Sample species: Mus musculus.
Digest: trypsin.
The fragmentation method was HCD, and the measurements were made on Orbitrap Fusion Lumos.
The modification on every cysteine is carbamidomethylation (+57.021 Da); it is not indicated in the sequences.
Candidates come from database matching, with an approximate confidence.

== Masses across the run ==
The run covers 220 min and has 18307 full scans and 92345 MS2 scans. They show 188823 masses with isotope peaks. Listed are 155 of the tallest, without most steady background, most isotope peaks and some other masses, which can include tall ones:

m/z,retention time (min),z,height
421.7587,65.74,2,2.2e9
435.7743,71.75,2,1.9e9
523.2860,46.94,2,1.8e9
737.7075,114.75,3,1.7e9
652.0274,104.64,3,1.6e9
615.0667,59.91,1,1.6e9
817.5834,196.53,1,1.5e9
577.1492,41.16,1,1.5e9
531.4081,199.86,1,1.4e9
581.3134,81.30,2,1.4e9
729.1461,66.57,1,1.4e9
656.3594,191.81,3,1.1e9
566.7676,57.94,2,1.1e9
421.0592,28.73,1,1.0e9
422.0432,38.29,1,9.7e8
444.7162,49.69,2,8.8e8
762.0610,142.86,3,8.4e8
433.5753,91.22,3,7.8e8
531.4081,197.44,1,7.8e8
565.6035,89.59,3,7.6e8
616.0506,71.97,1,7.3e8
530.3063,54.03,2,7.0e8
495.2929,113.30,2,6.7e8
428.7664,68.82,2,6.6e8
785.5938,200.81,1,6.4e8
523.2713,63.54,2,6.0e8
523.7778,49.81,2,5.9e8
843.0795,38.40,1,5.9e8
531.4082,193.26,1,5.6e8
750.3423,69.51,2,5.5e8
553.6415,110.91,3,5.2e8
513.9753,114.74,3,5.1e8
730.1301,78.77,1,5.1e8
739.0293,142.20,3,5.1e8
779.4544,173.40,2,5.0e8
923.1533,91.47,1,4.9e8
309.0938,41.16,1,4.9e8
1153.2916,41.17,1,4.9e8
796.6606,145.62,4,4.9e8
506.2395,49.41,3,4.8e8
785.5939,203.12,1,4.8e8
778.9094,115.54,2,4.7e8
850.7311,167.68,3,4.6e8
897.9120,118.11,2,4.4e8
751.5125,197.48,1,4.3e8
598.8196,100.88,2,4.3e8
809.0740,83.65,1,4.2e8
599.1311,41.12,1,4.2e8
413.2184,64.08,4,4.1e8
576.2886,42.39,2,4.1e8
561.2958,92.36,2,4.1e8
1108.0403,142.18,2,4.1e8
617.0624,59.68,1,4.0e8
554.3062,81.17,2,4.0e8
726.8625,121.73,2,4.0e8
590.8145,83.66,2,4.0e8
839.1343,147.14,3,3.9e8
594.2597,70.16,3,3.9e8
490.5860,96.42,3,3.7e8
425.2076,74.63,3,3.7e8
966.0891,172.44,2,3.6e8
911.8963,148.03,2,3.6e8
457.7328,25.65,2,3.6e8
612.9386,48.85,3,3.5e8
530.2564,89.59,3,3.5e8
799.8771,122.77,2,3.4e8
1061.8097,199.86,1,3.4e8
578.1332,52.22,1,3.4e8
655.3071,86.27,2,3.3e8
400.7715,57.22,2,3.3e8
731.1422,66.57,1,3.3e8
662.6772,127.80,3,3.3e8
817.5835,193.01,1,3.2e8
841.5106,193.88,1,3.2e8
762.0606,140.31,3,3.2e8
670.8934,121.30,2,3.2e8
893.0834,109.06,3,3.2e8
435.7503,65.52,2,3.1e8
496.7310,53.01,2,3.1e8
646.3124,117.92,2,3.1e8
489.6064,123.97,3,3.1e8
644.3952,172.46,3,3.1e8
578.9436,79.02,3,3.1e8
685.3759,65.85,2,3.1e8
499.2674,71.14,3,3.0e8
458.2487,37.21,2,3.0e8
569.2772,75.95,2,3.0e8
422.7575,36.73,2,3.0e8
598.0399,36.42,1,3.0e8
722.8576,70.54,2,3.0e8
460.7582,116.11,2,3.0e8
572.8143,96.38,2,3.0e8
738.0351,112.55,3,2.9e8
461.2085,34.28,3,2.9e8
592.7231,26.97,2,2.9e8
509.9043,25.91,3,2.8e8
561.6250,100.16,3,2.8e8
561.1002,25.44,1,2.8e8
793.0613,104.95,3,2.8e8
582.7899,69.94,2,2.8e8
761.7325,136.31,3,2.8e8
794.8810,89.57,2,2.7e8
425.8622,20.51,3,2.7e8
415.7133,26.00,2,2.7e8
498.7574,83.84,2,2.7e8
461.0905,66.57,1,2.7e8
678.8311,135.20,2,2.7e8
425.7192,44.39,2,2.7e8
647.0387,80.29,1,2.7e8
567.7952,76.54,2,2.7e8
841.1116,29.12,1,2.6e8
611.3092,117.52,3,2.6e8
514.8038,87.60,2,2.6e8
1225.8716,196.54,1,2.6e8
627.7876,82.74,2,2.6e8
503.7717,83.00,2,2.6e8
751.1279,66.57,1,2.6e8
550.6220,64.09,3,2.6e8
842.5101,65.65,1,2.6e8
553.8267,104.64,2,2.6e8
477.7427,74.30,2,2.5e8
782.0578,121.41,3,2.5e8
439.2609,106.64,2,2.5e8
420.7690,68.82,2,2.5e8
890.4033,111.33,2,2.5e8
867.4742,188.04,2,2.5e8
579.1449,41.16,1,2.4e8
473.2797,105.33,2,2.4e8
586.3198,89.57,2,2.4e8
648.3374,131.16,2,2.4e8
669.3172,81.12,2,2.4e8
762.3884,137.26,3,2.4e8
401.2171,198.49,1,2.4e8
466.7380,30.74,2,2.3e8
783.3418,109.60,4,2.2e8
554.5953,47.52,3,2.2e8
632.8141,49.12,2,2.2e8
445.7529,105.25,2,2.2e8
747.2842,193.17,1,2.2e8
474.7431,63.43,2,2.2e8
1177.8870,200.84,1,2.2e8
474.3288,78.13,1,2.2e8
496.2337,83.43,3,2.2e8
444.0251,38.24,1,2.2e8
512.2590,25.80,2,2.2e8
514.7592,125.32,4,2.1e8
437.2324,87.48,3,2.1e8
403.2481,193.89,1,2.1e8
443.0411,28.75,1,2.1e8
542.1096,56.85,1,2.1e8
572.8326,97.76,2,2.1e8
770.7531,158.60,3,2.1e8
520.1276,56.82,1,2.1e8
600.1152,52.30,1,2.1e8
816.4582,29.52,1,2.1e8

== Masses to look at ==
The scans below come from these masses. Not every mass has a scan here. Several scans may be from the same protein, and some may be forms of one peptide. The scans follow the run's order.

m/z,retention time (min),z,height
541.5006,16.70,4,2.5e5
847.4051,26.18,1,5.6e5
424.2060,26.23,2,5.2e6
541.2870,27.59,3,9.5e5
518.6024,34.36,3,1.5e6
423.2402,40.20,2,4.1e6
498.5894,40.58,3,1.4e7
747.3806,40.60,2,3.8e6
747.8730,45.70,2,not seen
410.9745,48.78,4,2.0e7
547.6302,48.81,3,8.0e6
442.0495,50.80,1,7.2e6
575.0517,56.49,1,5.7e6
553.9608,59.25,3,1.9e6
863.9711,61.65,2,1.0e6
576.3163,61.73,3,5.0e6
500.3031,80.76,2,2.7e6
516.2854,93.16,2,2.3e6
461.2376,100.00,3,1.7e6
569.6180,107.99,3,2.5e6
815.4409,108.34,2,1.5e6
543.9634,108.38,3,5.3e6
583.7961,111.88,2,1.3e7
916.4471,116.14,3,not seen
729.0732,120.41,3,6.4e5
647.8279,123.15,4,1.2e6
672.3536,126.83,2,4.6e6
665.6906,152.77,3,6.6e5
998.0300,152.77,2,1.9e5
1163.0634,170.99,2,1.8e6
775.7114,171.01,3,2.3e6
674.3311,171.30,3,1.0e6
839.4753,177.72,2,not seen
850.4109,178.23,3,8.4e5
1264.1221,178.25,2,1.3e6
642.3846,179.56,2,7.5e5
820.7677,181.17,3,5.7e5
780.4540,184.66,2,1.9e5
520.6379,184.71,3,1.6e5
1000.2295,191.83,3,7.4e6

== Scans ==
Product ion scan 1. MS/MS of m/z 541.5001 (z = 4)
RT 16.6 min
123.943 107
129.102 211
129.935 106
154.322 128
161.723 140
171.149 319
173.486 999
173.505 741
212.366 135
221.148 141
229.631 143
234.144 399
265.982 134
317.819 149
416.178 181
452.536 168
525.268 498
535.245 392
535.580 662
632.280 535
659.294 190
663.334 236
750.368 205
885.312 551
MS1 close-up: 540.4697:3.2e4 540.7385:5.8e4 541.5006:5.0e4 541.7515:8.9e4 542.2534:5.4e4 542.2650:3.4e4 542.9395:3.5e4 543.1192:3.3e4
What each peak is: -
Best candidate: not identified

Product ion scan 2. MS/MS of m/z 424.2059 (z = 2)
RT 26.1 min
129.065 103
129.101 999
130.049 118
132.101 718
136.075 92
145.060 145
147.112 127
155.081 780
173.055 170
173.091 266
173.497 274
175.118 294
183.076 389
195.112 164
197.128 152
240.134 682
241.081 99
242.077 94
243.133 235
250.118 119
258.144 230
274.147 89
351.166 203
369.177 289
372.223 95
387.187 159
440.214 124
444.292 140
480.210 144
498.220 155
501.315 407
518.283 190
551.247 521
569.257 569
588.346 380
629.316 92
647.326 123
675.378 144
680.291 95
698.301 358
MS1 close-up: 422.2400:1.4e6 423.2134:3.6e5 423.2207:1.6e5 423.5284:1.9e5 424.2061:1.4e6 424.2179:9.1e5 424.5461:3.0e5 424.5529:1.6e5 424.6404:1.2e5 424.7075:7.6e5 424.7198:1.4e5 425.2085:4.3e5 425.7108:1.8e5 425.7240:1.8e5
What each peak is:
132.10  y1
518.28  y4
647.33  y5
243.13  y2-H2O
629.32  y5-H2O
351.17  y6-NH3²⁺
183.08  b2-H2O
440.21  b4-H2O
569.26  b5-H2O
698.30  b6-H2O
173.09  a2
369.18  EKE-H2O internal
387.19  EKE internal
Best candidate: EAEKEEL
Confidence in the match: 95%
Protein: Endoplasmic reticulum resident protein 29 (Erp29, P57759) (or a close relative)

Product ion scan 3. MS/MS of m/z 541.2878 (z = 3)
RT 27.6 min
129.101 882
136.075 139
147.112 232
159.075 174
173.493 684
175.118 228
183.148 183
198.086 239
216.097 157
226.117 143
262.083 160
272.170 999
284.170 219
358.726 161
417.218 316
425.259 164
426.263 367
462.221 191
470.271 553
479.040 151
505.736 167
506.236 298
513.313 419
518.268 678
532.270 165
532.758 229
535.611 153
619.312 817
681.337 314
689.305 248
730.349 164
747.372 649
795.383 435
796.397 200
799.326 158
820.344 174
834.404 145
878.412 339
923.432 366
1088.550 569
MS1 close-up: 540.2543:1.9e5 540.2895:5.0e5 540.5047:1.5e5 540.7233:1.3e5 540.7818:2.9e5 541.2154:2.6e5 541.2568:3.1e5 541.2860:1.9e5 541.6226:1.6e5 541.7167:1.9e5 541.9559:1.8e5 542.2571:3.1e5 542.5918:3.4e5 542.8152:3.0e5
What each peak is:
175.12  y1
417.22  y4
518.27  y5
619.31  y6
747.37  y7
878.41  y8
1088.55  y10
730.35  y7-NH3
226.12  b2-NH3
535.61  parent-NH3³⁺
136.08  Imm-Y
Best candidate: KNYKPIMQTTGNAR
Confidence in the match: 99%
Protein: Neutral cholesterol ester hydrolase 1 (Nceh1, Q8BLF1)

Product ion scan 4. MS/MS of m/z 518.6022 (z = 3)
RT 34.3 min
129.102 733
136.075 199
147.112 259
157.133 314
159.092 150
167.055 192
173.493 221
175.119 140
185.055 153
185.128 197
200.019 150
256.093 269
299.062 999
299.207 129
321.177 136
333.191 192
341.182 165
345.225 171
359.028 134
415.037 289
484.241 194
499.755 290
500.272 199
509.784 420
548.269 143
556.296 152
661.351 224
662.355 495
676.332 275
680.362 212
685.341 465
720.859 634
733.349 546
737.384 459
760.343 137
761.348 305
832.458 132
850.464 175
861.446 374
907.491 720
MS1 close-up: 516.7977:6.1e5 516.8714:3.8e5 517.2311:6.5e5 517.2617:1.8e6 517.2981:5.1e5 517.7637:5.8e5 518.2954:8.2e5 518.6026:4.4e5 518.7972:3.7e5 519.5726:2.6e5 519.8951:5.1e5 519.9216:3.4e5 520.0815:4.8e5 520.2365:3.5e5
What each peak is:
175.12  y1
345.23  y3
676.33  y6
733.35  y7
861.45  y8
499.76  y9²⁺
685.34  y12²⁺
720.86  y13²⁺
185.13  b2
556.30  b5
157.13  a2
Best candidate: LAEELHKGESDVAR
Confidence in the match: 99%
Protein: MMS19 nucleotide excision repair protein homolog (Mms19, Q9D071)
Probably mixed in: KGIGPVYSSK, charge 2, m/z 518.30; its peaks: y1 147.11, b3 299.21, y3 321.18, y4 484.24, y6 680.36, y7 737.38, y8 850.46, y9 907.49

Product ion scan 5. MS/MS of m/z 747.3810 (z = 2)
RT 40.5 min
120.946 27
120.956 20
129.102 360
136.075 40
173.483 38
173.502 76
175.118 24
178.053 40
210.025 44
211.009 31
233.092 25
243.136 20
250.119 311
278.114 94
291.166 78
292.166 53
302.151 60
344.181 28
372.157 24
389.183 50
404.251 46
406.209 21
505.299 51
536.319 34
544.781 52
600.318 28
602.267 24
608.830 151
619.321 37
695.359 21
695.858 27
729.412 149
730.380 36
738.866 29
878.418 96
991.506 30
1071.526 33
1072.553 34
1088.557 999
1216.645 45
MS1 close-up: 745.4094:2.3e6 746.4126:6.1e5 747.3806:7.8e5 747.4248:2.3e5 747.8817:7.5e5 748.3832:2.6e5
Compared with scan 3, this peptide measures about 128.09 Da lighter. The peaks in common include that scan's y1, y6, y8 and y10.
What each peak is:
175.12  y1
619.32  y6
878.42  y8
991.51  y9
1088.56  y10
544.78  y10²⁺
1216.65  y11
608.83  y11²⁺
278.11  b2
406.21  b3
1071.53  y10-NH3
600.32  y11-NH3²⁺
389.18  b3-NH3
250.12  a2
738.87  parent-NH3²⁺
292.17  YK internal
136.08  Imm-Y
Best candidate: NYKPIMQTTGNAR
Confidence in the match: 99%
Protein: Neutral cholesterol ester hydrolase 1 (Nceh1, Q8BLF1)

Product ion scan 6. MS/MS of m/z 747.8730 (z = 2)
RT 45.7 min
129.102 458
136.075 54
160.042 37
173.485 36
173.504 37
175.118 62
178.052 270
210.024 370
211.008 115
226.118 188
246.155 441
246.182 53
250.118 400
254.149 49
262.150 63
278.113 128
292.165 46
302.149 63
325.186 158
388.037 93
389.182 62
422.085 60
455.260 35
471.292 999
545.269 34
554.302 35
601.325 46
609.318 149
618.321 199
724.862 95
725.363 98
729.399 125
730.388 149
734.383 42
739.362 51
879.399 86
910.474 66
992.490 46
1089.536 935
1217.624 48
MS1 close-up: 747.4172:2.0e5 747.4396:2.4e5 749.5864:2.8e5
Compared with scan 5, the neutral mass is about 0.98 Da heavier. Recurring here: scan 5's b2 and y1. Shifted by that mass, divided by the ion's charge: that scan's y8 to 879.40, y9 to 992.49, y10 to 1089.54, y10²⁺ to 545.27, y11 to 1217.62.
What each peak is:
175.12  y1
246.16  y2
879.40  y8
992.49  y9
1089.54  y10
545.27  y10²⁺
1217.62  y11
609.32  y11²⁺
278.11  b2
389.18  b3-NH3
250.12  a2
739.36  parent-NH3²⁺
136.08  Imm-Y
Best candidate: NYKPIMQTTGN(deam)AR
Confidence in the match: 95%
Protein: Neutral cholesterol ester hydrolase 1 (Nceh1, Q8BLF1)

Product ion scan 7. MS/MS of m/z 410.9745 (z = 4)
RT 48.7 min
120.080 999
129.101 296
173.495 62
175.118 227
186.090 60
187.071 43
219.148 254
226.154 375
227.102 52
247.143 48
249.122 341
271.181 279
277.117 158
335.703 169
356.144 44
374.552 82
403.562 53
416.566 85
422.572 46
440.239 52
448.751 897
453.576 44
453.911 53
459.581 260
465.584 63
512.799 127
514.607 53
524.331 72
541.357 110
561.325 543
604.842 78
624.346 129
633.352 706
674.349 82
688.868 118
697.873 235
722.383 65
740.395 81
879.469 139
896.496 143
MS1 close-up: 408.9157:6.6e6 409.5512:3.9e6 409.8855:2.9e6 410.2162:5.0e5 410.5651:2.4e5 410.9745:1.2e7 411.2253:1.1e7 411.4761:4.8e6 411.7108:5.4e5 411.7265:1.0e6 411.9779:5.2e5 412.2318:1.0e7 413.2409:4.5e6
What each peak is:
175.12  y1
541.36  y4
271.18  y4²⁺
335.70  y5²⁺
896.50  y7
448.75  y7²⁺
512.80  y8²⁺
561.33  y9²⁺
374.55  y9³⁺
604.84  y10²⁺
403.56  y10³⁺
633.35  y11²⁺
422.57  y11³⁺
697.87  y12²⁺
465.58  y12³⁺
514.61  y13³⁺
247.14  b2
524.33  y4-NH3
879.47  y7-NH3
440.24  y7-NH3²⁺
624.35  y11-H2O²⁺
688.87  y12-H2O²⁺
219.15  a2
187.07  EG internal
226.15  PK internal
227.10  PE internal
249.12  FE-CO internal
277.12  FE internal
356.14  PEE internal
722.38  PEEPLR internal
120.08  Imm-F
Best candidate: VFEGSPKPEEPLRR
Confidence in the match: 99%
Protein: Neutral cholesterol ester hydrolase 1 (Nceh1, Q8BLF1)

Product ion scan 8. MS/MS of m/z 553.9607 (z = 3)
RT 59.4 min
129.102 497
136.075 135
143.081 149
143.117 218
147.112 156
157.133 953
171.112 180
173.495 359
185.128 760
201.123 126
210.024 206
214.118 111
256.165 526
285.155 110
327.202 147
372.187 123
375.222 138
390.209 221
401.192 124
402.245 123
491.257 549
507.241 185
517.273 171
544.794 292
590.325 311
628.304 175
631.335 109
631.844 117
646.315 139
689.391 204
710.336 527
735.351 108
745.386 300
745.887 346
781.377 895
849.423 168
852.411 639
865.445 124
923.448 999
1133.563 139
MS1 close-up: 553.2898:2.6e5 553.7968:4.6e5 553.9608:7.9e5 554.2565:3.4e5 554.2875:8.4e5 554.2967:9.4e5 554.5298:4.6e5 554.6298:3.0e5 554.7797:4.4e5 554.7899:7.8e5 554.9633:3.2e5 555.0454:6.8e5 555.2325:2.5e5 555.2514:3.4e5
What each peak is:
390.21  y4
491.26  y5
590.33  y6
689.39  y7
849.42  y8
1133.56  y11
631.34  y12²⁺
745.39  y14²⁺
171.11  b2
143.12  a2
285.16  GQV internal
745.89  y14²⁺ M+1
Best candidate: VAPMKGQVCVVTGASR
Confidence in the match: 99%
Protein: Dehydrogenase/reductase SDR family member 1 (Dhrs1, Q99L04)
Probably mixed in: ALAAAGYDVEK, charge 2, m/z 554.29; its peaks: y1 147.11, b2 185.13, b3 256.17, b4 327.20, y3 375.22, y6 710.34, y8 852.41, y9 923.45

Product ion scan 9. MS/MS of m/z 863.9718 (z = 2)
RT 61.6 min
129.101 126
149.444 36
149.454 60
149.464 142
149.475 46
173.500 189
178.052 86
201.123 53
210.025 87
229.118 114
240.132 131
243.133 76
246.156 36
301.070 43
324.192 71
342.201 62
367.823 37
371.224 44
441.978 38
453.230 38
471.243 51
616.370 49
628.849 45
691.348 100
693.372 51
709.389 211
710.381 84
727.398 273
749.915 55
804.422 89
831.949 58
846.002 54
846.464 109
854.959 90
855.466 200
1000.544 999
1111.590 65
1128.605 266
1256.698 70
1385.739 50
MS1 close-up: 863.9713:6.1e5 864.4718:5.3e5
What each peak is:
246.16  y2
804.42  y7
1000.54  y9
1128.61  y10
1256.70  y11
628.85  y11²⁺
1385.74  y12
693.37  y12²⁺
749.92  y13²⁺
229.12  b2
342.20  b3
471.24  b4
727.40  b6
324.19  b3-H2O
453.23  b4-H2O
709.39  b6-H2O
201.12  a2
854.96  parent-H2O²⁺
855.47  parent-NH3²⁺
243.13  LE internal
Best candidate: EVLEKQPVLSQTEAR
Confidence in the match: 99%
Protein: Proteasome subunit beta type-4 (Psmb4, P99026)

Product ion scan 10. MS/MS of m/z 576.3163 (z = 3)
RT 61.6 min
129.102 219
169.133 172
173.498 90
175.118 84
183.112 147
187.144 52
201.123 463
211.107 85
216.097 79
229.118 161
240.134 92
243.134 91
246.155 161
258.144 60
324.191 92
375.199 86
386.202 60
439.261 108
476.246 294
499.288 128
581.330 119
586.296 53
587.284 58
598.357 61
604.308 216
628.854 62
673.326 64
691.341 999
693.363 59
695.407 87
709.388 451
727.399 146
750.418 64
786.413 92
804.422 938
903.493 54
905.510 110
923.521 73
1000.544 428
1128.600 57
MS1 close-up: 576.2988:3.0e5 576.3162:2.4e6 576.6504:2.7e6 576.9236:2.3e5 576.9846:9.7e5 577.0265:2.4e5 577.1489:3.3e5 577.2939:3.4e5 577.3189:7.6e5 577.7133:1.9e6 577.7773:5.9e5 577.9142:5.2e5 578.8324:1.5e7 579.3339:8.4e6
The same neutral mass as scan 9, at another charge and at about the same time. Recurring here: that scan's b2, b6, y2, y7, y9, y10 and y11²⁺.
What each peak is:
175.12  y1
246.16  y2
375.20  y3
476.25  y4
604.31  y5
691.34  y6
804.42  y7
903.49  y8
1000.54  y9
1128.60  y10
628.85  y11²⁺
229.12  b2
727.40  b6
923.52  b8
586.30  y5-H2O
587.28  y5-NH3
673.33  y6-H2O
786.41  y7-H2O
211.11  b2-H2O
324.19  b3-H2O
581.33  b5-H2O
709.39  b6-H2O
905.51  b8-H2O
201.12  a2
216.10  SQ internal
240.13  EK-H2O internal
243.13  LE internal
258.14  EK internal
386.20  EKQ internal
499.29  LEKQ internal
Best candidate: EVLEKQPVLSQTEAR
Confidence in the match: 99%
Protein: Proteasome subunit beta type-4 (Psmb4, P99026)

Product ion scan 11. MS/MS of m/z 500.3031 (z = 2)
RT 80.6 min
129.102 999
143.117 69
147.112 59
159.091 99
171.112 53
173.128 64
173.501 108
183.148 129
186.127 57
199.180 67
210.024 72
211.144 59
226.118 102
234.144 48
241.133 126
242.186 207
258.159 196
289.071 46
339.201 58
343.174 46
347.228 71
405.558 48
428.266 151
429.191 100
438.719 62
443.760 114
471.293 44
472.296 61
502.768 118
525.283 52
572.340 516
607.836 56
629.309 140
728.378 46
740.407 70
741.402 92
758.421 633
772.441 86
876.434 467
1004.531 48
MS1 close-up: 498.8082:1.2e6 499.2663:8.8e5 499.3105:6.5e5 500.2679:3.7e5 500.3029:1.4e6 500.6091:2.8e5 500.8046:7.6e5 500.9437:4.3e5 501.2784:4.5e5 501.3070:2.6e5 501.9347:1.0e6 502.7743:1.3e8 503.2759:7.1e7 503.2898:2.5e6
What each peak is:
147.11  y1
234.14  y2
347.23  y3
572.34  y5
758.42  y6
443.76  y7²⁺
242.19  b2
428.27  b3
129.10  y1-H2O
740.41  y6-H2O
339.20  PQL internal
525.28  WPQL internal
159.09  Imm-W
Best candidate: LKWPQLSK
Confidence in the match: 99%
Protein: Retinoid-inducible serine carboxypeptidase (Scpep1, Q920A5)

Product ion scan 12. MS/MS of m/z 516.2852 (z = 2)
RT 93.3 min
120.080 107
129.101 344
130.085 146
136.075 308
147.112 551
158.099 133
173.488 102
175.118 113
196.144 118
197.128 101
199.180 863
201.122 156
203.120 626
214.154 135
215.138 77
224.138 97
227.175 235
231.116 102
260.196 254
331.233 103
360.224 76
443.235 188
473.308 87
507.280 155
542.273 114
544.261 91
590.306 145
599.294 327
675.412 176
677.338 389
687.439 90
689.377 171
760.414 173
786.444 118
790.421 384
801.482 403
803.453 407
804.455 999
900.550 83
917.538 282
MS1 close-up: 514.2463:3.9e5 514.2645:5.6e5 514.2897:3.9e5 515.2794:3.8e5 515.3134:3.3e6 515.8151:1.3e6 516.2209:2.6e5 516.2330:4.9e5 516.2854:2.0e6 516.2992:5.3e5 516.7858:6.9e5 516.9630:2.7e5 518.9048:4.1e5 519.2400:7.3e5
What each peak is:
175.12  y1
443.24  y4
590.31  y5
677.34  y6
790.42  y7
224.14  b2-H2O
214.15  a2
507.28  parent-H2O²⁺
120.08  Imm-F
Best candidate: QLLSFGNPR
Confidence in the match: 99%
Protein: Tyrosine-protein kinase Fyn (Fyn, P39688)

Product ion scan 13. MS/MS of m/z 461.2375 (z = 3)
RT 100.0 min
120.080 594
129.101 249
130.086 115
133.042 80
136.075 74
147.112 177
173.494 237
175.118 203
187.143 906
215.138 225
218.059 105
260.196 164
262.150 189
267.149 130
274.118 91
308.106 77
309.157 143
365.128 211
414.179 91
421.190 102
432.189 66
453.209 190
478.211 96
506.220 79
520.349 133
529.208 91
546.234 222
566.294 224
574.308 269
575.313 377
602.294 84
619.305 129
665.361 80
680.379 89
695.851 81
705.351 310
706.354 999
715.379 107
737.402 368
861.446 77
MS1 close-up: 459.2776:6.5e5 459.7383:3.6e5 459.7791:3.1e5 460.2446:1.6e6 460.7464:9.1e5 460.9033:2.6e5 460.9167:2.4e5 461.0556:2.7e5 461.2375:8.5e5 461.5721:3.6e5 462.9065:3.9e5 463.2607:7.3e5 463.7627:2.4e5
What each peak is:
147.11  y1
260.20  y2
187.14  y3²⁺
520.35  y4
680.38  y5
737.40  y6
432.19  b4
546.23  b5
129.10  y1-H2O
130.09  y1-NH3
414.18  b4-H2O
529.21  b5-NH3
365.13  GCF internal
421.19  CFI internal
478.21  GCFI internal
120.08  Imm-F
133.04  Imm-C(cam)
Best candidate: GDKMNVGCFIIK
Confidence in the match: 99%
Protein: Adhesion G protein-coupled receptor E1 (Adgre1, Q61549)

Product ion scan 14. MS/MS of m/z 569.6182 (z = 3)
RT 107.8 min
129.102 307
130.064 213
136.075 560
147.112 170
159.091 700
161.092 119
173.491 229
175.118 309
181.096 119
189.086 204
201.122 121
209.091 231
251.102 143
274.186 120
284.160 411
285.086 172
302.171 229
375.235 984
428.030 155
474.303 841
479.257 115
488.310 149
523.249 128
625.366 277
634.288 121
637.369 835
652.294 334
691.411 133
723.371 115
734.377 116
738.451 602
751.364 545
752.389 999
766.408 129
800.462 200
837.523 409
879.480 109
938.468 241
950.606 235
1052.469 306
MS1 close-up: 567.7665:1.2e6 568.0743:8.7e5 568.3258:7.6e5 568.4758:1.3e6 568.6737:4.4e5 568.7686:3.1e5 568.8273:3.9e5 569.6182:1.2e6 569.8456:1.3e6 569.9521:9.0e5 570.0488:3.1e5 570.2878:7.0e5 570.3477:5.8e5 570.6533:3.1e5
What each peak is:
175.12  y1
274.19  y2
375.24  y3
474.30  y4
637.37  y5
752.39  y6
938.47  y7
734.38  y6-H2O
209.09  b2-H2O
523.25  b5-H2O
652.29  b6-H2O
751.36  b7-H2O
1052.47  b9-H2O
201.12  VT internal
136.08  Imm-Y
159.09  Imm-W
Best candidate: EPEGKEVWDYVTVR
Confidence in the match: 99%
Protein: Retinoid-inducible serine carboxypeptidase (Scpep1, Q920A5)

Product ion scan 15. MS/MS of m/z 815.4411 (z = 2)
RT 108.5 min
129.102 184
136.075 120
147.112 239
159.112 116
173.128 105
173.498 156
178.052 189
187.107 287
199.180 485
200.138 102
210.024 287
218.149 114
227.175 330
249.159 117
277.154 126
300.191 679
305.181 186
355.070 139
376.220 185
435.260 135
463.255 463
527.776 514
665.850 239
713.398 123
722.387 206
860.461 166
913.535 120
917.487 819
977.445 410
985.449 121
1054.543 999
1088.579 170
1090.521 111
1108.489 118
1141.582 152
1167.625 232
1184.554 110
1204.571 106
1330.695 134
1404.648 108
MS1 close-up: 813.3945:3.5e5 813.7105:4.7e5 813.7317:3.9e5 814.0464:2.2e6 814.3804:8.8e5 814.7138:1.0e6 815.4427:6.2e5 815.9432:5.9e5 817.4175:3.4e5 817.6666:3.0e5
What each peak is:
147.11  y1
218.15  y2
305.18  y3
376.22  y4
860.46  y9
917.49  y10
1054.54  y11
527.78  y11²⁺
1167.63  y12
1330.70  y13
665.85  y13²⁺
722.39  y14²⁺
187.11  b2
300.19  b3
463.26  b4
713.40  b6
1141.58  b11
129.10  y1-H2O
200.14  y2-H2O
159.11  a2
435.26  a4
249.16  IY-CO internal
277.15  IY internal
136.08  Imm-Y
Best candidate: SVIYIHGGGWALASAK
Confidence in the match: 99%
Protein: Neutral cholesterol ester hydrolase 1 (Nceh1, Q8BLF1)

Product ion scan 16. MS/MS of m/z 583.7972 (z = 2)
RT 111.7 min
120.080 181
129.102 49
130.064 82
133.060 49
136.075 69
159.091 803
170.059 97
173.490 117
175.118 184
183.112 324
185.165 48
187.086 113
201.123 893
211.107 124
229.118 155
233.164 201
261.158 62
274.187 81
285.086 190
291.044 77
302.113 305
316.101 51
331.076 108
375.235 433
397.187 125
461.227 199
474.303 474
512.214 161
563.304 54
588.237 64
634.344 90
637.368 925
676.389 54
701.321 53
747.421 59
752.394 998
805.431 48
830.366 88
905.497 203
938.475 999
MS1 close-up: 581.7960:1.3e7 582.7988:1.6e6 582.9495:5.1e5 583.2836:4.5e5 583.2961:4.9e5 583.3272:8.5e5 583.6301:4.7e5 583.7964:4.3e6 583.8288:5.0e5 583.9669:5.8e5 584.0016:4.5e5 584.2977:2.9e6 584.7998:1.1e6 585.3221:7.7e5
Against scan 14, the neutral mass is about 540.25 Da lighter. The peaks in common include scan 14's y1, y2, y3, y4, y5, y6 and y7.
What each peak is:
175.12  y1
274.19  y2
375.24  y3
474.30  y4
637.37  y5
752.39  y6
938.48  y7
229.12  b2
461.23  y7-NH3²⁺
211.11  b2-H2O
397.19  b3-H2O
512.21  b4-H2O
201.12  a2
302.11  WD internal
136.08  Imm-Y
159.09  Imm-W
Best candidate: EVWDYVTVR
Confidence in the match: 99%
Protein: Retinoid-inducible serine carboxypeptidase (Scpep1, Q920A5)

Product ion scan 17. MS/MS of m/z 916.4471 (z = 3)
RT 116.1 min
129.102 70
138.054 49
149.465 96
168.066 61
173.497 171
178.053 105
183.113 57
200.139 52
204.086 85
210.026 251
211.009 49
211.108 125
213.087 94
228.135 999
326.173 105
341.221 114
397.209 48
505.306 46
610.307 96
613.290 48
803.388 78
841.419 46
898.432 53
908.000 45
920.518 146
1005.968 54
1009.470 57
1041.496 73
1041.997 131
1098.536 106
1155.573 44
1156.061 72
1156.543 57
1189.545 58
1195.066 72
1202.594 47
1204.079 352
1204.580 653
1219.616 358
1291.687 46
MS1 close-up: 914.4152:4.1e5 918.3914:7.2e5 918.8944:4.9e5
What each peak is:
505.31  y4
1009.47  y8
1219.62  y10
610.31  y10²⁺
1005.97  y17²⁺
1041.50  y18²⁺
1204.08  y21²⁺
228.14  b2
341.22  b3
129.10  y1-H2O
1202.59  y10-NH3
1195.07  y21-H2O²⁺
211.11  b2-NH3
200.14  a2
213.09  PD internal
326.17  IPD internal
397.21  PDIA internal
613.29  PDIATD internal
1042.00  y18²⁺ M+1
1204.58  y21²⁺ M+1
Best candidate: LNIPDIATDTQCSVPIQCTDKTEK
Confidence in the match: 90%
Protein: TRAF family member-associated NF-kappa-B activator (Tank, P70347)

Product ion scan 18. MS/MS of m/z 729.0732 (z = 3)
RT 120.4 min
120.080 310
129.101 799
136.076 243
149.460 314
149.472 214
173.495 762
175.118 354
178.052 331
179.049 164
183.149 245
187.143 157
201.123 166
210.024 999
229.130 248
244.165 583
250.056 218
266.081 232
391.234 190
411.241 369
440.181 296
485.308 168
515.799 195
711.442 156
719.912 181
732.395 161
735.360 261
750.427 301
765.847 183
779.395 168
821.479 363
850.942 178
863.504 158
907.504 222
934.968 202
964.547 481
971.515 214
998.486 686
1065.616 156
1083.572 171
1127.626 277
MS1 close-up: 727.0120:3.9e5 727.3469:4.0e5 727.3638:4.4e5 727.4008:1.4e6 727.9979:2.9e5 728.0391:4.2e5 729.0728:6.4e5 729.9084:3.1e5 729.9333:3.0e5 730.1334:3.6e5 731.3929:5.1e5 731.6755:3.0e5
What each peak is:
244.17  y2
485.31  y4
750.43  y6
863.50  y7
964.55  y8
1127.63  y9
735.36  b6
850.94  b14²⁺
907.50  b15²⁺
971.52  b16²⁺
129.10  y1-H2O
120.08  Imm-F
136.08  Imm-Y
Best candidate: KEDFSKPIIYTLQHIQPK
Confidence in the match: 90%
Protein: Adhesion G protein-coupled receptor E1 (Adgre1, Q61549)

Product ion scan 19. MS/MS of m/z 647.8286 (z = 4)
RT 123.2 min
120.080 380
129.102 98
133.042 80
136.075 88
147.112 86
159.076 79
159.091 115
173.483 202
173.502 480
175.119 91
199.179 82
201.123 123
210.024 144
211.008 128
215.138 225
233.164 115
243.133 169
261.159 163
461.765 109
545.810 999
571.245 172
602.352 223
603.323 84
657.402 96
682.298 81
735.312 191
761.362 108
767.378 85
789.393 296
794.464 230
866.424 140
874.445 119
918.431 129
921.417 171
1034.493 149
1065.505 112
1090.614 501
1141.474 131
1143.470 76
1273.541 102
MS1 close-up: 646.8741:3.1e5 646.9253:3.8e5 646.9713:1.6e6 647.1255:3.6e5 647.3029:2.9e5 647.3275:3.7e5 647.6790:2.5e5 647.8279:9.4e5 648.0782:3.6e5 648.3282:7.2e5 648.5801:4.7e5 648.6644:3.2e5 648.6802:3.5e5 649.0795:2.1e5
What each peak is:
175.12  y1
657.40  y5
794.46  y6
461.77  y7²⁺
1090.61  y9
545.81  y9²⁺
602.35  y10²⁺
243.13  b2
682.30  b6
866.42  b8
1141.47  b10
571.25  b10²⁺
215.14  a2
133.04  Imm-C(cam)
Best candidate: IEAAHCLACDMLIPAQHQLLQR
Confidence in the match: 90%
Protein: A-kinase anchor protein 8 (Akap8, Q9DBR0)

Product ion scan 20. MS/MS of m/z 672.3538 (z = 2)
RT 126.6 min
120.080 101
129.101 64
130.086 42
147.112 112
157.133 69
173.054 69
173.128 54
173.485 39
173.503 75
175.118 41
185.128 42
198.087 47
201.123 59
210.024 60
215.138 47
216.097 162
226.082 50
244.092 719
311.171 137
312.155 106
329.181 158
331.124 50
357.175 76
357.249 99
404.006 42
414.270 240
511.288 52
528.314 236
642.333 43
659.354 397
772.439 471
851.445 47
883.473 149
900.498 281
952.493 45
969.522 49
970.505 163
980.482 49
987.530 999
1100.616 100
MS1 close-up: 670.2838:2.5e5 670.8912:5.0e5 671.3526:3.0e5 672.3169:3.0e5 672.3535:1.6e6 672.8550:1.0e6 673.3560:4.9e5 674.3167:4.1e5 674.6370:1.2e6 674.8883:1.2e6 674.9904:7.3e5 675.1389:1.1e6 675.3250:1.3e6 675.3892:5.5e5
What each peak is:
147.11  y1
357.25  y3
414.27  y4
528.31  y5
659.35  y6
772.44  y7
900.50  y8
987.53  y9
1100.62  y10
173.05  b2
244.09  b3
357.18  b4
129.10  y1-H2O
130.09  y1-NH3
511.29  y5-NH3
642.33  y6-NH3
883.47  y8-NH3
969.52  y9-H2O
970.51  y9-NH3
226.08  b3-H2O
216.10  a3
329.18  a4
157.13  AL-CO internal
173.13  LS-CO internal
185.13  AL internal
201.12  LS internal
Best candidate: GDALSQLMNGPIK
Confidence in the match: 99%
Protein: Retinoid-inducible serine carboxypeptidase (Scpep1, Q920A5)

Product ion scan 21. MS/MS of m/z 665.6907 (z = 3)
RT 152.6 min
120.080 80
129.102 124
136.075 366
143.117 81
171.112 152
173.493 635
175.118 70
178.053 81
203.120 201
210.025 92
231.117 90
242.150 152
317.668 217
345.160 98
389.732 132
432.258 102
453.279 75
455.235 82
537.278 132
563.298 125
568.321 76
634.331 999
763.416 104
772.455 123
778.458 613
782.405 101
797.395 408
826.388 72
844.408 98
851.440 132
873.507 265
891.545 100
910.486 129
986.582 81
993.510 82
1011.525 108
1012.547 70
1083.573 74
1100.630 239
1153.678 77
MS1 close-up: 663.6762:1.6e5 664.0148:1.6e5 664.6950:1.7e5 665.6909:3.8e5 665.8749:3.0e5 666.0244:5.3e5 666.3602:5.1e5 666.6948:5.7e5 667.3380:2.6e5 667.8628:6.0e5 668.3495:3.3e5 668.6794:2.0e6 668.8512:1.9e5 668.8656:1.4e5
What each peak is:
175.12  y1
537.28  y5
634.33  y6
317.67  y6²⁺
797.40  y7
910.49  y8
1011.53  y9
171.11  b2
242.15  b3
993.51  y9-H2O
782.41  b9-H2O
143.12  a2
120.08  Imm-F
136.08  Imm-Y
Best candidate: VAALEASGTLATLYPGAFSR
Confidence in the match: 90%
Protein: MMS19 nucleotide excision repair protein homolog (Mms19, Q9D071)
Probably mixed in: LGSGDDISVYVIPLIHGNK, charge 3, m/z 666.36; its peaks: y4 455.24, y5 568.32, y7 778.46, b9 844.41, y8 891.55, y10 1153.68

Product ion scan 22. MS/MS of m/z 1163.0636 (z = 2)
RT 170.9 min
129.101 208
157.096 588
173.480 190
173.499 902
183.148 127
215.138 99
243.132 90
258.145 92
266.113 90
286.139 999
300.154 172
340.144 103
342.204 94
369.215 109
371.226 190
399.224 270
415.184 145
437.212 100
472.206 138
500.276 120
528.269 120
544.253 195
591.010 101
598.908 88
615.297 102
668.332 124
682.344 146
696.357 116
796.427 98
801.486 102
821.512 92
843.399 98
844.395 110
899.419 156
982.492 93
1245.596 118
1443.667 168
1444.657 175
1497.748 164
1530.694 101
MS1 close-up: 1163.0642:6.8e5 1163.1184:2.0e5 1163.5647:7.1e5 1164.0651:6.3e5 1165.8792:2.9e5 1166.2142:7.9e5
What each peak is:
544.25  y5
615.30  y6
843.40  y8
1443.67  y13
1530.69  y14
899.42  y17²⁺
157.10  b2
286.14  b3
399.22  b4
528.27  b5
682.34  b7
129.10  a2
258.15  a3
371.23  a4
215.14  EI-CO internal
243.13  EI internal
300.15  IEG internal
340.14  AHM internal
342.20  VEI internal
369.22  PLSA internal
437.21  DIAH internal
Best candidate: GVEIEGPLSAQTNWDIAHMISG
Confidence in the match: 90%
Protein: Proteasome subunit beta type-4 (Psmb4, P99026)

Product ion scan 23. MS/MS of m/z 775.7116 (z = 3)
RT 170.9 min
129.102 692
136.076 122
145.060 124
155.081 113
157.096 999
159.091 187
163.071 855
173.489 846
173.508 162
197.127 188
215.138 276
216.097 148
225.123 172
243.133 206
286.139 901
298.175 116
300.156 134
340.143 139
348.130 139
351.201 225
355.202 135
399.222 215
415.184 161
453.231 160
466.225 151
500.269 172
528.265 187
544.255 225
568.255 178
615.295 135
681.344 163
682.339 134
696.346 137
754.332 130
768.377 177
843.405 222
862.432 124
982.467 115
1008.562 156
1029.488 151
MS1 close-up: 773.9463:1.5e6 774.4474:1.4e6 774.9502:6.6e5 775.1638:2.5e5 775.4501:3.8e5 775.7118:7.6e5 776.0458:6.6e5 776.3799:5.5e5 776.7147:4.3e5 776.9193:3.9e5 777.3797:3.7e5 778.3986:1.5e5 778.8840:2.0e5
The same neutral mass as scan 22, in a different charge state and at about the same time. Shared peaks include scan 22's b2, b3, b4, b5, b7, y5, y6 and y8.
What each peak is:
163.07  y2
544.26  y5
615.30  y6
843.41  y8
1029.49  y9
157.10  b2
286.14  b3
399.22  b4
528.27  b5
682.34  b7
145.06  y2-H2O
129.10  a2
500.27  a5
155.08  GP internal
215.14  EI-CO internal
216.10  TN internal
225.12  EI-H2O internal
243.13  EI internal
298.18  PLS internal
300.16  IEG internal
340.14  AHM internal
159.09  Imm-W
Best candidate: GVEIEGPLSAQTNWDIAHMISG
Confidence in the match: 90%
Protein: Proteasome subunit beta type-4 (Psmb4, P99026)

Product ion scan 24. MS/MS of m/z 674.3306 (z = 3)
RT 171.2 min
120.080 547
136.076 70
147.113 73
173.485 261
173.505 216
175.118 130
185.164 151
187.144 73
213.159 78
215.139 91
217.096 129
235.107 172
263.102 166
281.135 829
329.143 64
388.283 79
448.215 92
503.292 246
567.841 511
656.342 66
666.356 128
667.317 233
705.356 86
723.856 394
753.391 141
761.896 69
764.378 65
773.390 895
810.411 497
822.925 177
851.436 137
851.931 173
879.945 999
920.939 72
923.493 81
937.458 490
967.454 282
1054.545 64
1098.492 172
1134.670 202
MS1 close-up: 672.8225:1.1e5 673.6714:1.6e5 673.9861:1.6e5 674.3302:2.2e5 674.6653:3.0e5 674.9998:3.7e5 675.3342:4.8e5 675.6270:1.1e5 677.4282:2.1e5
What each peak is:
175.12  y1
503.29  y5
666.36  y6
753.39  y7
810.41  y8
923.49  y9
1054.55  y10
667.32  y13²⁺
723.86  y14²⁺
773.39  y15²⁺
822.93  y16²⁺
851.44  y17²⁺
879.95  y18²⁺
937.46  y19²⁺
263.10  b2
967.45  b10
1098.49  b11
764.38  y15-H2O²⁺
235.11  a2
185.16  VI-CO internal
213.16  VI internal
120.08  Imm-F
136.08  Imm-Y
851.93  y17²⁺ M+1
Best candidate: FDGGVVIAADMLGSYGSLAR, carrying a sodium ion in place of a proton (+21.982 Da) at an undetermined site
Confidence in the match: 90%
Protein: Proteasome subunit beta type-4 (Psmb4, P99026)

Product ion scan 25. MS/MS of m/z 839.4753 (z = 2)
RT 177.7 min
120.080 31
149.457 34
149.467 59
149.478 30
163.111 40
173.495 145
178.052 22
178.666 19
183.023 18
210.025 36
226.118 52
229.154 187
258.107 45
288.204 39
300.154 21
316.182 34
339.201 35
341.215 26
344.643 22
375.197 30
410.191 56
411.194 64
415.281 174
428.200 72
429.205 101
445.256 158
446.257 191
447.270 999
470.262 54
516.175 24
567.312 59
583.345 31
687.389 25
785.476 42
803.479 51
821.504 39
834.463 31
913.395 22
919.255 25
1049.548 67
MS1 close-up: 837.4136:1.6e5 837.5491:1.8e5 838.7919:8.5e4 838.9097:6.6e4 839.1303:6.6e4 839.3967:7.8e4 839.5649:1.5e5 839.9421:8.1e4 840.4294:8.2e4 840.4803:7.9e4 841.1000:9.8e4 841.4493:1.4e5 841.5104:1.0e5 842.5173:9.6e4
What each peak is:
229.15  y2
316.18  y3
341.22  b3
470.26  b4
583.35  b5
Best candidate: IVQEIPQLLDAAASPL
Confidence in the match: 80%
Protein: Neutral cholesterol ester hydrolase 1 (Nceh1, Q8BLF1), if the peptide is right

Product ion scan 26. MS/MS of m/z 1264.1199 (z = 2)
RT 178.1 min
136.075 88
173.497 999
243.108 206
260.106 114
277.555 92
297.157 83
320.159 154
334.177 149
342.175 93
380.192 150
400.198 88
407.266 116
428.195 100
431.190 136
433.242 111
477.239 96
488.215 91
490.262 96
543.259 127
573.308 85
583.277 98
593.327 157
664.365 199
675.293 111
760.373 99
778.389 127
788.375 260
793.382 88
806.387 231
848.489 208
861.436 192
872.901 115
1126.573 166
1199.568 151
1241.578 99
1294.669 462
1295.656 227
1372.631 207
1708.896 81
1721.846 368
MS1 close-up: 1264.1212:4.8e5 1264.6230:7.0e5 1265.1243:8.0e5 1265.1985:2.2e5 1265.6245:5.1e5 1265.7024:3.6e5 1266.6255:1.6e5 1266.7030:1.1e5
What each peak is:
407.27  y3
593.33  y5
664.37  y6
848.49  y8
1126.57  y10
1294.67  y12
1721.85  y16
861.44  y16²⁺
243.11  b3
342.18  b4
806.39  b8
488.22  b5-NH3
788.38  b8-H2O
778.39  a8
320.16  GVY internal
334.18  YLG internal
428.20  PGCL internal
433.24  GVYL internal
136.08  Imm-Y
Best candidate: GQGVYLGMPGCLPAYDALAGEFIK
Confidence in the match: 90%
Protein: Endoplasmic reticulum resident protein 29 (Erp29, P57759)

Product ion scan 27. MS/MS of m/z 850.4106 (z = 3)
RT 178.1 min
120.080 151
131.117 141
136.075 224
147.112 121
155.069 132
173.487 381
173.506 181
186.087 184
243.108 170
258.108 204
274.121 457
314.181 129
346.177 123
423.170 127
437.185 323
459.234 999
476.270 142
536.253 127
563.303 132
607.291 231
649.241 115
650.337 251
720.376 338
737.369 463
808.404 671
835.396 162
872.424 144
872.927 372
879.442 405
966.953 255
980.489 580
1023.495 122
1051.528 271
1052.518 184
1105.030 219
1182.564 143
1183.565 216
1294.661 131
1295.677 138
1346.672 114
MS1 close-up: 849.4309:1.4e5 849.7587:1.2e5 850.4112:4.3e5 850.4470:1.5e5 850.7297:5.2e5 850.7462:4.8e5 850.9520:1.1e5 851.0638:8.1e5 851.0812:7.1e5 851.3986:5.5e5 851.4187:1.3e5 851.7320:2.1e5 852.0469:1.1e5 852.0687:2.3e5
What each peak is: -
Best candidate: unassigned

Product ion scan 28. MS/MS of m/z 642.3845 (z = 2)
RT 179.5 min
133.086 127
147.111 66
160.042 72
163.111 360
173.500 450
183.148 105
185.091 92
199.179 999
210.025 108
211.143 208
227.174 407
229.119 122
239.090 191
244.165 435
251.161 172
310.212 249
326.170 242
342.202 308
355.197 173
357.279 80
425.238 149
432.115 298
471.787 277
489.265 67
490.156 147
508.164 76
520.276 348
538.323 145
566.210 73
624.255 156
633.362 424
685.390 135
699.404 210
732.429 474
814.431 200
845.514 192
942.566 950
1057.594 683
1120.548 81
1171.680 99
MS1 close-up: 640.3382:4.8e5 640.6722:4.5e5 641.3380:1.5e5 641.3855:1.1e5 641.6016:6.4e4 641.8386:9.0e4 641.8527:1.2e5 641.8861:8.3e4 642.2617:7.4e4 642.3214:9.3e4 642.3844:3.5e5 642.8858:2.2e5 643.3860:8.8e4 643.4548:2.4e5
What each peak is:
147.11  y1
244.17  y2
520.28  y4
633.36  y5
732.43  y6
845.51  y7
942.57  y8
471.79  y8²⁺
1057.59  y9
227.17  b2
342.20  b3
355.20  y3-H2O
199.18  a2
183.15  PL-CO internal
211.14  PL internal
229.12  LD internal
310.21  PLV internal
326.17  LDP internal
425.24  DPLV internal
699.40  PLVLFE internal
Best candidate: LLDPLVLFEPK
Confidence in the match: 99%
Protein: BLOC-2 complex member HPS5 (Hps5, P59438)

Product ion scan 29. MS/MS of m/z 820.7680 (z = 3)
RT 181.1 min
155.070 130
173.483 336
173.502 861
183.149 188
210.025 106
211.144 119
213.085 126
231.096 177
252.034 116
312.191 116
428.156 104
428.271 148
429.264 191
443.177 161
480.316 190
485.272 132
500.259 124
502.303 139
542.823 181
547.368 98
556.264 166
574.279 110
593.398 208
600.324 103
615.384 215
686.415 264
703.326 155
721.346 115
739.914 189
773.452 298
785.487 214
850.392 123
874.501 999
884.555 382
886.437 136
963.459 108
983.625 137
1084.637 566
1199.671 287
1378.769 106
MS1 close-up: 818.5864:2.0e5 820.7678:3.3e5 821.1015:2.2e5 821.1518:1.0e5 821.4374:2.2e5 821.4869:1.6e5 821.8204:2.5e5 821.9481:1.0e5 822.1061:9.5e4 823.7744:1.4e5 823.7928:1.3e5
What each peak is:
502.30  y4
615.38  y5
686.42  y6
773.45  y7
874.50  y8
1084.64  y10
542.82  y10²⁺
1199.67  y11
600.32  y11²⁺
231.10  b2
574.28  b5
721.35  b6
850.39  b7
963.46  b8
485.27  y4-NH3
213.09  b2-H2O
443.18  b4-H2O
556.26  b5-H2O
703.33  b6-H2O
183.15  PI-CO internal
211.14  PI internal
312.19  PIT internal
Best candidate: TEETLFEIQGIDPITSAIQNLK
Confidence in the match: 99%
Protein: TRAF family member-associated NF-kappa-B activator (Tank, P70347)
Probably mixed in: APVIVIPQSSLSTNAVVVDLGLIR, charge 3, m/z 821.15; its peaks: b5 480.32, y7 785.49, y8 884.56, y9 983.63

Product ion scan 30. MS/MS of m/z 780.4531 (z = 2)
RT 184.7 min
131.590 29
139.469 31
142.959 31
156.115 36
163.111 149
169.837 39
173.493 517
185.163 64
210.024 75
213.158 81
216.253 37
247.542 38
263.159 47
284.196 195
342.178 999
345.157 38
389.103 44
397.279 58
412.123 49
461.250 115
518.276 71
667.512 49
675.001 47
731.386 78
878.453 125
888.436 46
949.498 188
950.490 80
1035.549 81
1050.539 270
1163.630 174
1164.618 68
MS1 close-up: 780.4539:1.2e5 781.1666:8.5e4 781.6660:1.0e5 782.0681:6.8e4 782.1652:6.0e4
What each peak is:
731.39  y6
878.45  y7
949.50  y8
1050.54  y9
1163.63  y10
213.16  b2
284.20  b3
397.28  b4
185.16  a2
Best candidate: LVALLTAFVCSLPR
Confidence in the match: 99%
Protein: MMS19 nucleotide excision repair protein homolog (Mms19, Q9D071)

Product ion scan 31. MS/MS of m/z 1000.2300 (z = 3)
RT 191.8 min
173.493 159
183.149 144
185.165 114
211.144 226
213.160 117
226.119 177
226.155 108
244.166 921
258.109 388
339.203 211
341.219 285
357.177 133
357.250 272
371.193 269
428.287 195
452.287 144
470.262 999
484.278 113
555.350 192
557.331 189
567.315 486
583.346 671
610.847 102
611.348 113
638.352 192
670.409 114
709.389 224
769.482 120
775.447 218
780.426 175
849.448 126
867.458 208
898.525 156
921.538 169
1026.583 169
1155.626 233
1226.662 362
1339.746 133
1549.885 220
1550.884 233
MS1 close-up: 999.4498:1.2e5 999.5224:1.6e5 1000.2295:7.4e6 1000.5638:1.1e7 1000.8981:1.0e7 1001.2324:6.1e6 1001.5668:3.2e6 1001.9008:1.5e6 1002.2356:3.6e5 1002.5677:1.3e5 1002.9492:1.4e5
What each peak is:
244.17  y2
357.25  y3
428.29  y4
557.33  y5
670.41  y6
769.48  y7
898.53  y8
1026.58  y9
1155.63  y10
1226.66  y11
1339.75  y12
1549.89  y14
775.45  y14²⁺
213.16  b2
341.22  b3
470.26  b4
583.35  b5
921.54  b8
226.16  y2-H2O
185.17  a2
555.35  a5
183.15  IP-CO internal
211.14  IP internal
226.12  PQ internal
258.11  QE internal
339.20  IPQ internal
357.18  VQE internal
371.19  QEI internal
452.29  IPQL internal
567.32  PQLLD internal
638.35  PQLLDA internal
1550.88  y14 M+1
Best candidate: IVQEIPQLLDAAASPLIAEQEVLEALPK
Confidence in the match: 99%
Protein: Neutral cholesterol ester hydrolase 1 (Nceh1, Q8BLF1)

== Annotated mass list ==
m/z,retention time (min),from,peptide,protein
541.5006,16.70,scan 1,unknown,-
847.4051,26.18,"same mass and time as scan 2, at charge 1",EAEKEEL,Erp29 (or a close relative)
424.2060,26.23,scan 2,EAEKEEL,Erp29 (or a close relative)
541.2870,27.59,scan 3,KNYKPIMQTTGNAR,Nceh1
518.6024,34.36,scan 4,LAEELHKGESDVAR,Mms19
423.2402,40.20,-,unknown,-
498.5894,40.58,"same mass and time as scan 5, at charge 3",NYKPIMQTTGNAR,Nceh1
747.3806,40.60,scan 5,NYKPIMQTTGNAR,Nceh1
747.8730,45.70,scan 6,NYKPIMQTTGN(deam)AR,Nceh1
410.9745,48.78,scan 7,VFEGSPKPEEPLRR,Nceh1
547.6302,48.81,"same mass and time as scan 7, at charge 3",VFEGSPKPEEPLRR,Nceh1
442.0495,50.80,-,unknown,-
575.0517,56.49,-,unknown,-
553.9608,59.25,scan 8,VAPMKGQVCVVTGASR,Dhrs1
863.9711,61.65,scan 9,EVLEKQPVLSQTEAR,Psmb4
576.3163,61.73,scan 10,EVLEKQPVLSQTEAR,Psmb4
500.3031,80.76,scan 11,LKWPQLSK,Scpep1
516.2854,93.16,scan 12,QLLSFGNPR,Fyn
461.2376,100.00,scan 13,GDKMNVGCFIIK,Adgre1
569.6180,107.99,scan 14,EPEGKEVWDYVTVR,Scpep1
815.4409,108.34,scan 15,SVIYIHGGGWALASAK,Nceh1
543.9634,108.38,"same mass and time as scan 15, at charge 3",SVIYIHGGGWALASAK,Nceh1
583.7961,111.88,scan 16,EVWDYVTVR,Scpep1
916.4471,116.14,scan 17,LNIPDIATDTQCSVPIQCTDKTEK,Tank
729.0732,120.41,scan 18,KEDFSKPIIYTLQHIQPK,Adgre1
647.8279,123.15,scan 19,IEAAHCLACDMLIPAQHQLLQR,Akap8
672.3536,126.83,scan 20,GDALSQLMNGPIK,Scpep1
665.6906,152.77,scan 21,VAALEASGTLATLYPGAFSR,Mms19
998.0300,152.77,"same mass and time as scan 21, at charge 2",VAALEASGTLATLYPGAFSR,Mms19
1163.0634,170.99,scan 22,GVEIEGPLSAQTNWDIAHMISG,Psmb4
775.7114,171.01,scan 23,GVEIEGPLSAQTNWDIAHMISG,Psmb4
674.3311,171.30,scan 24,"FDGGVVIAADMLGSYGSLAR, carrying a sodium ion in place of a proton (+21.982 Da) at an undetermined site",Psmb4
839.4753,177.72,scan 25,IVQEIPQLLDAAASPL (uncertain),"Nceh1, if the peptide is right"
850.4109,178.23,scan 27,unknown,-
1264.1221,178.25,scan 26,GQGVYLGMPGCLPAYDALAGEFIK,Erp29
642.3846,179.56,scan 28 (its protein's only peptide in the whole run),LLDPLVLFEPK,Hps5 (rests on one peptide)
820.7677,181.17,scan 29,TEETLFEIQGIDPITSAIQNLK,Tank
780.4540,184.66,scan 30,LVALLTAFVCSLPR,Mms19
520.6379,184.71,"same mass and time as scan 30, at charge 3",LVALLTAFVCSLPR,Mms19
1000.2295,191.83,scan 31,IVQEIPQLLDAAASPLIAEQEVLEALPK,Nceh1

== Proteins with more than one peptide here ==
- Scans 2 and 26: 2 peptides of Endoplasmic reticulum resident protein 29 (Erp29, P57759). These scans cover residues 149-172 and 256-262 of its 262 residues. 1 of the peptides could also come from a close relative.
- Scans 3, 5, 6, 7, 15 and 31: 5 peptides of Neutral cholesterol ester hydrolase 1 (Nceh1, Q8BLF1). These scans cover residues 94-123 and 298-339 of its 408 residues. Scan 25 may belong here too.
- Scans 4, 21 and 30: 3 peptides of MMS19 nucleotide excision repair protein homolog (Mms19, Q9D071). These scans cover residues 505-524, 530-543 and 715-728 of its 1031 residues.
- Scans 9, 10, 22, 23 and 24: 3 peptides of Proteasome subunit beta type-4 (Psmb4, P99026). These scans cover residues 61-80, 197-211 and 241-262 of its 264 residues.
- Scans 11, 14, 16 and 20: 4 peptides of Retinoid-inducible serine carboxypeptidase (Scpep1, Q920A5). These scans cover residues 33-46, 306-318 and 386-393 of its 452 residues.
- Scans 13 and 18: 2 peptides of Adhesion G protein-coupled receptor E1 (Adgre1, Q61549). These scans cover residues 507-518 and 570-587 of its 931 residues.
- Scans 17 and 29: 2 peptides of TRAF family member-associated NF-kappa-B activator (Tank, P70347). These scans cover residues 199-222 and 316-337 of its 448 residues.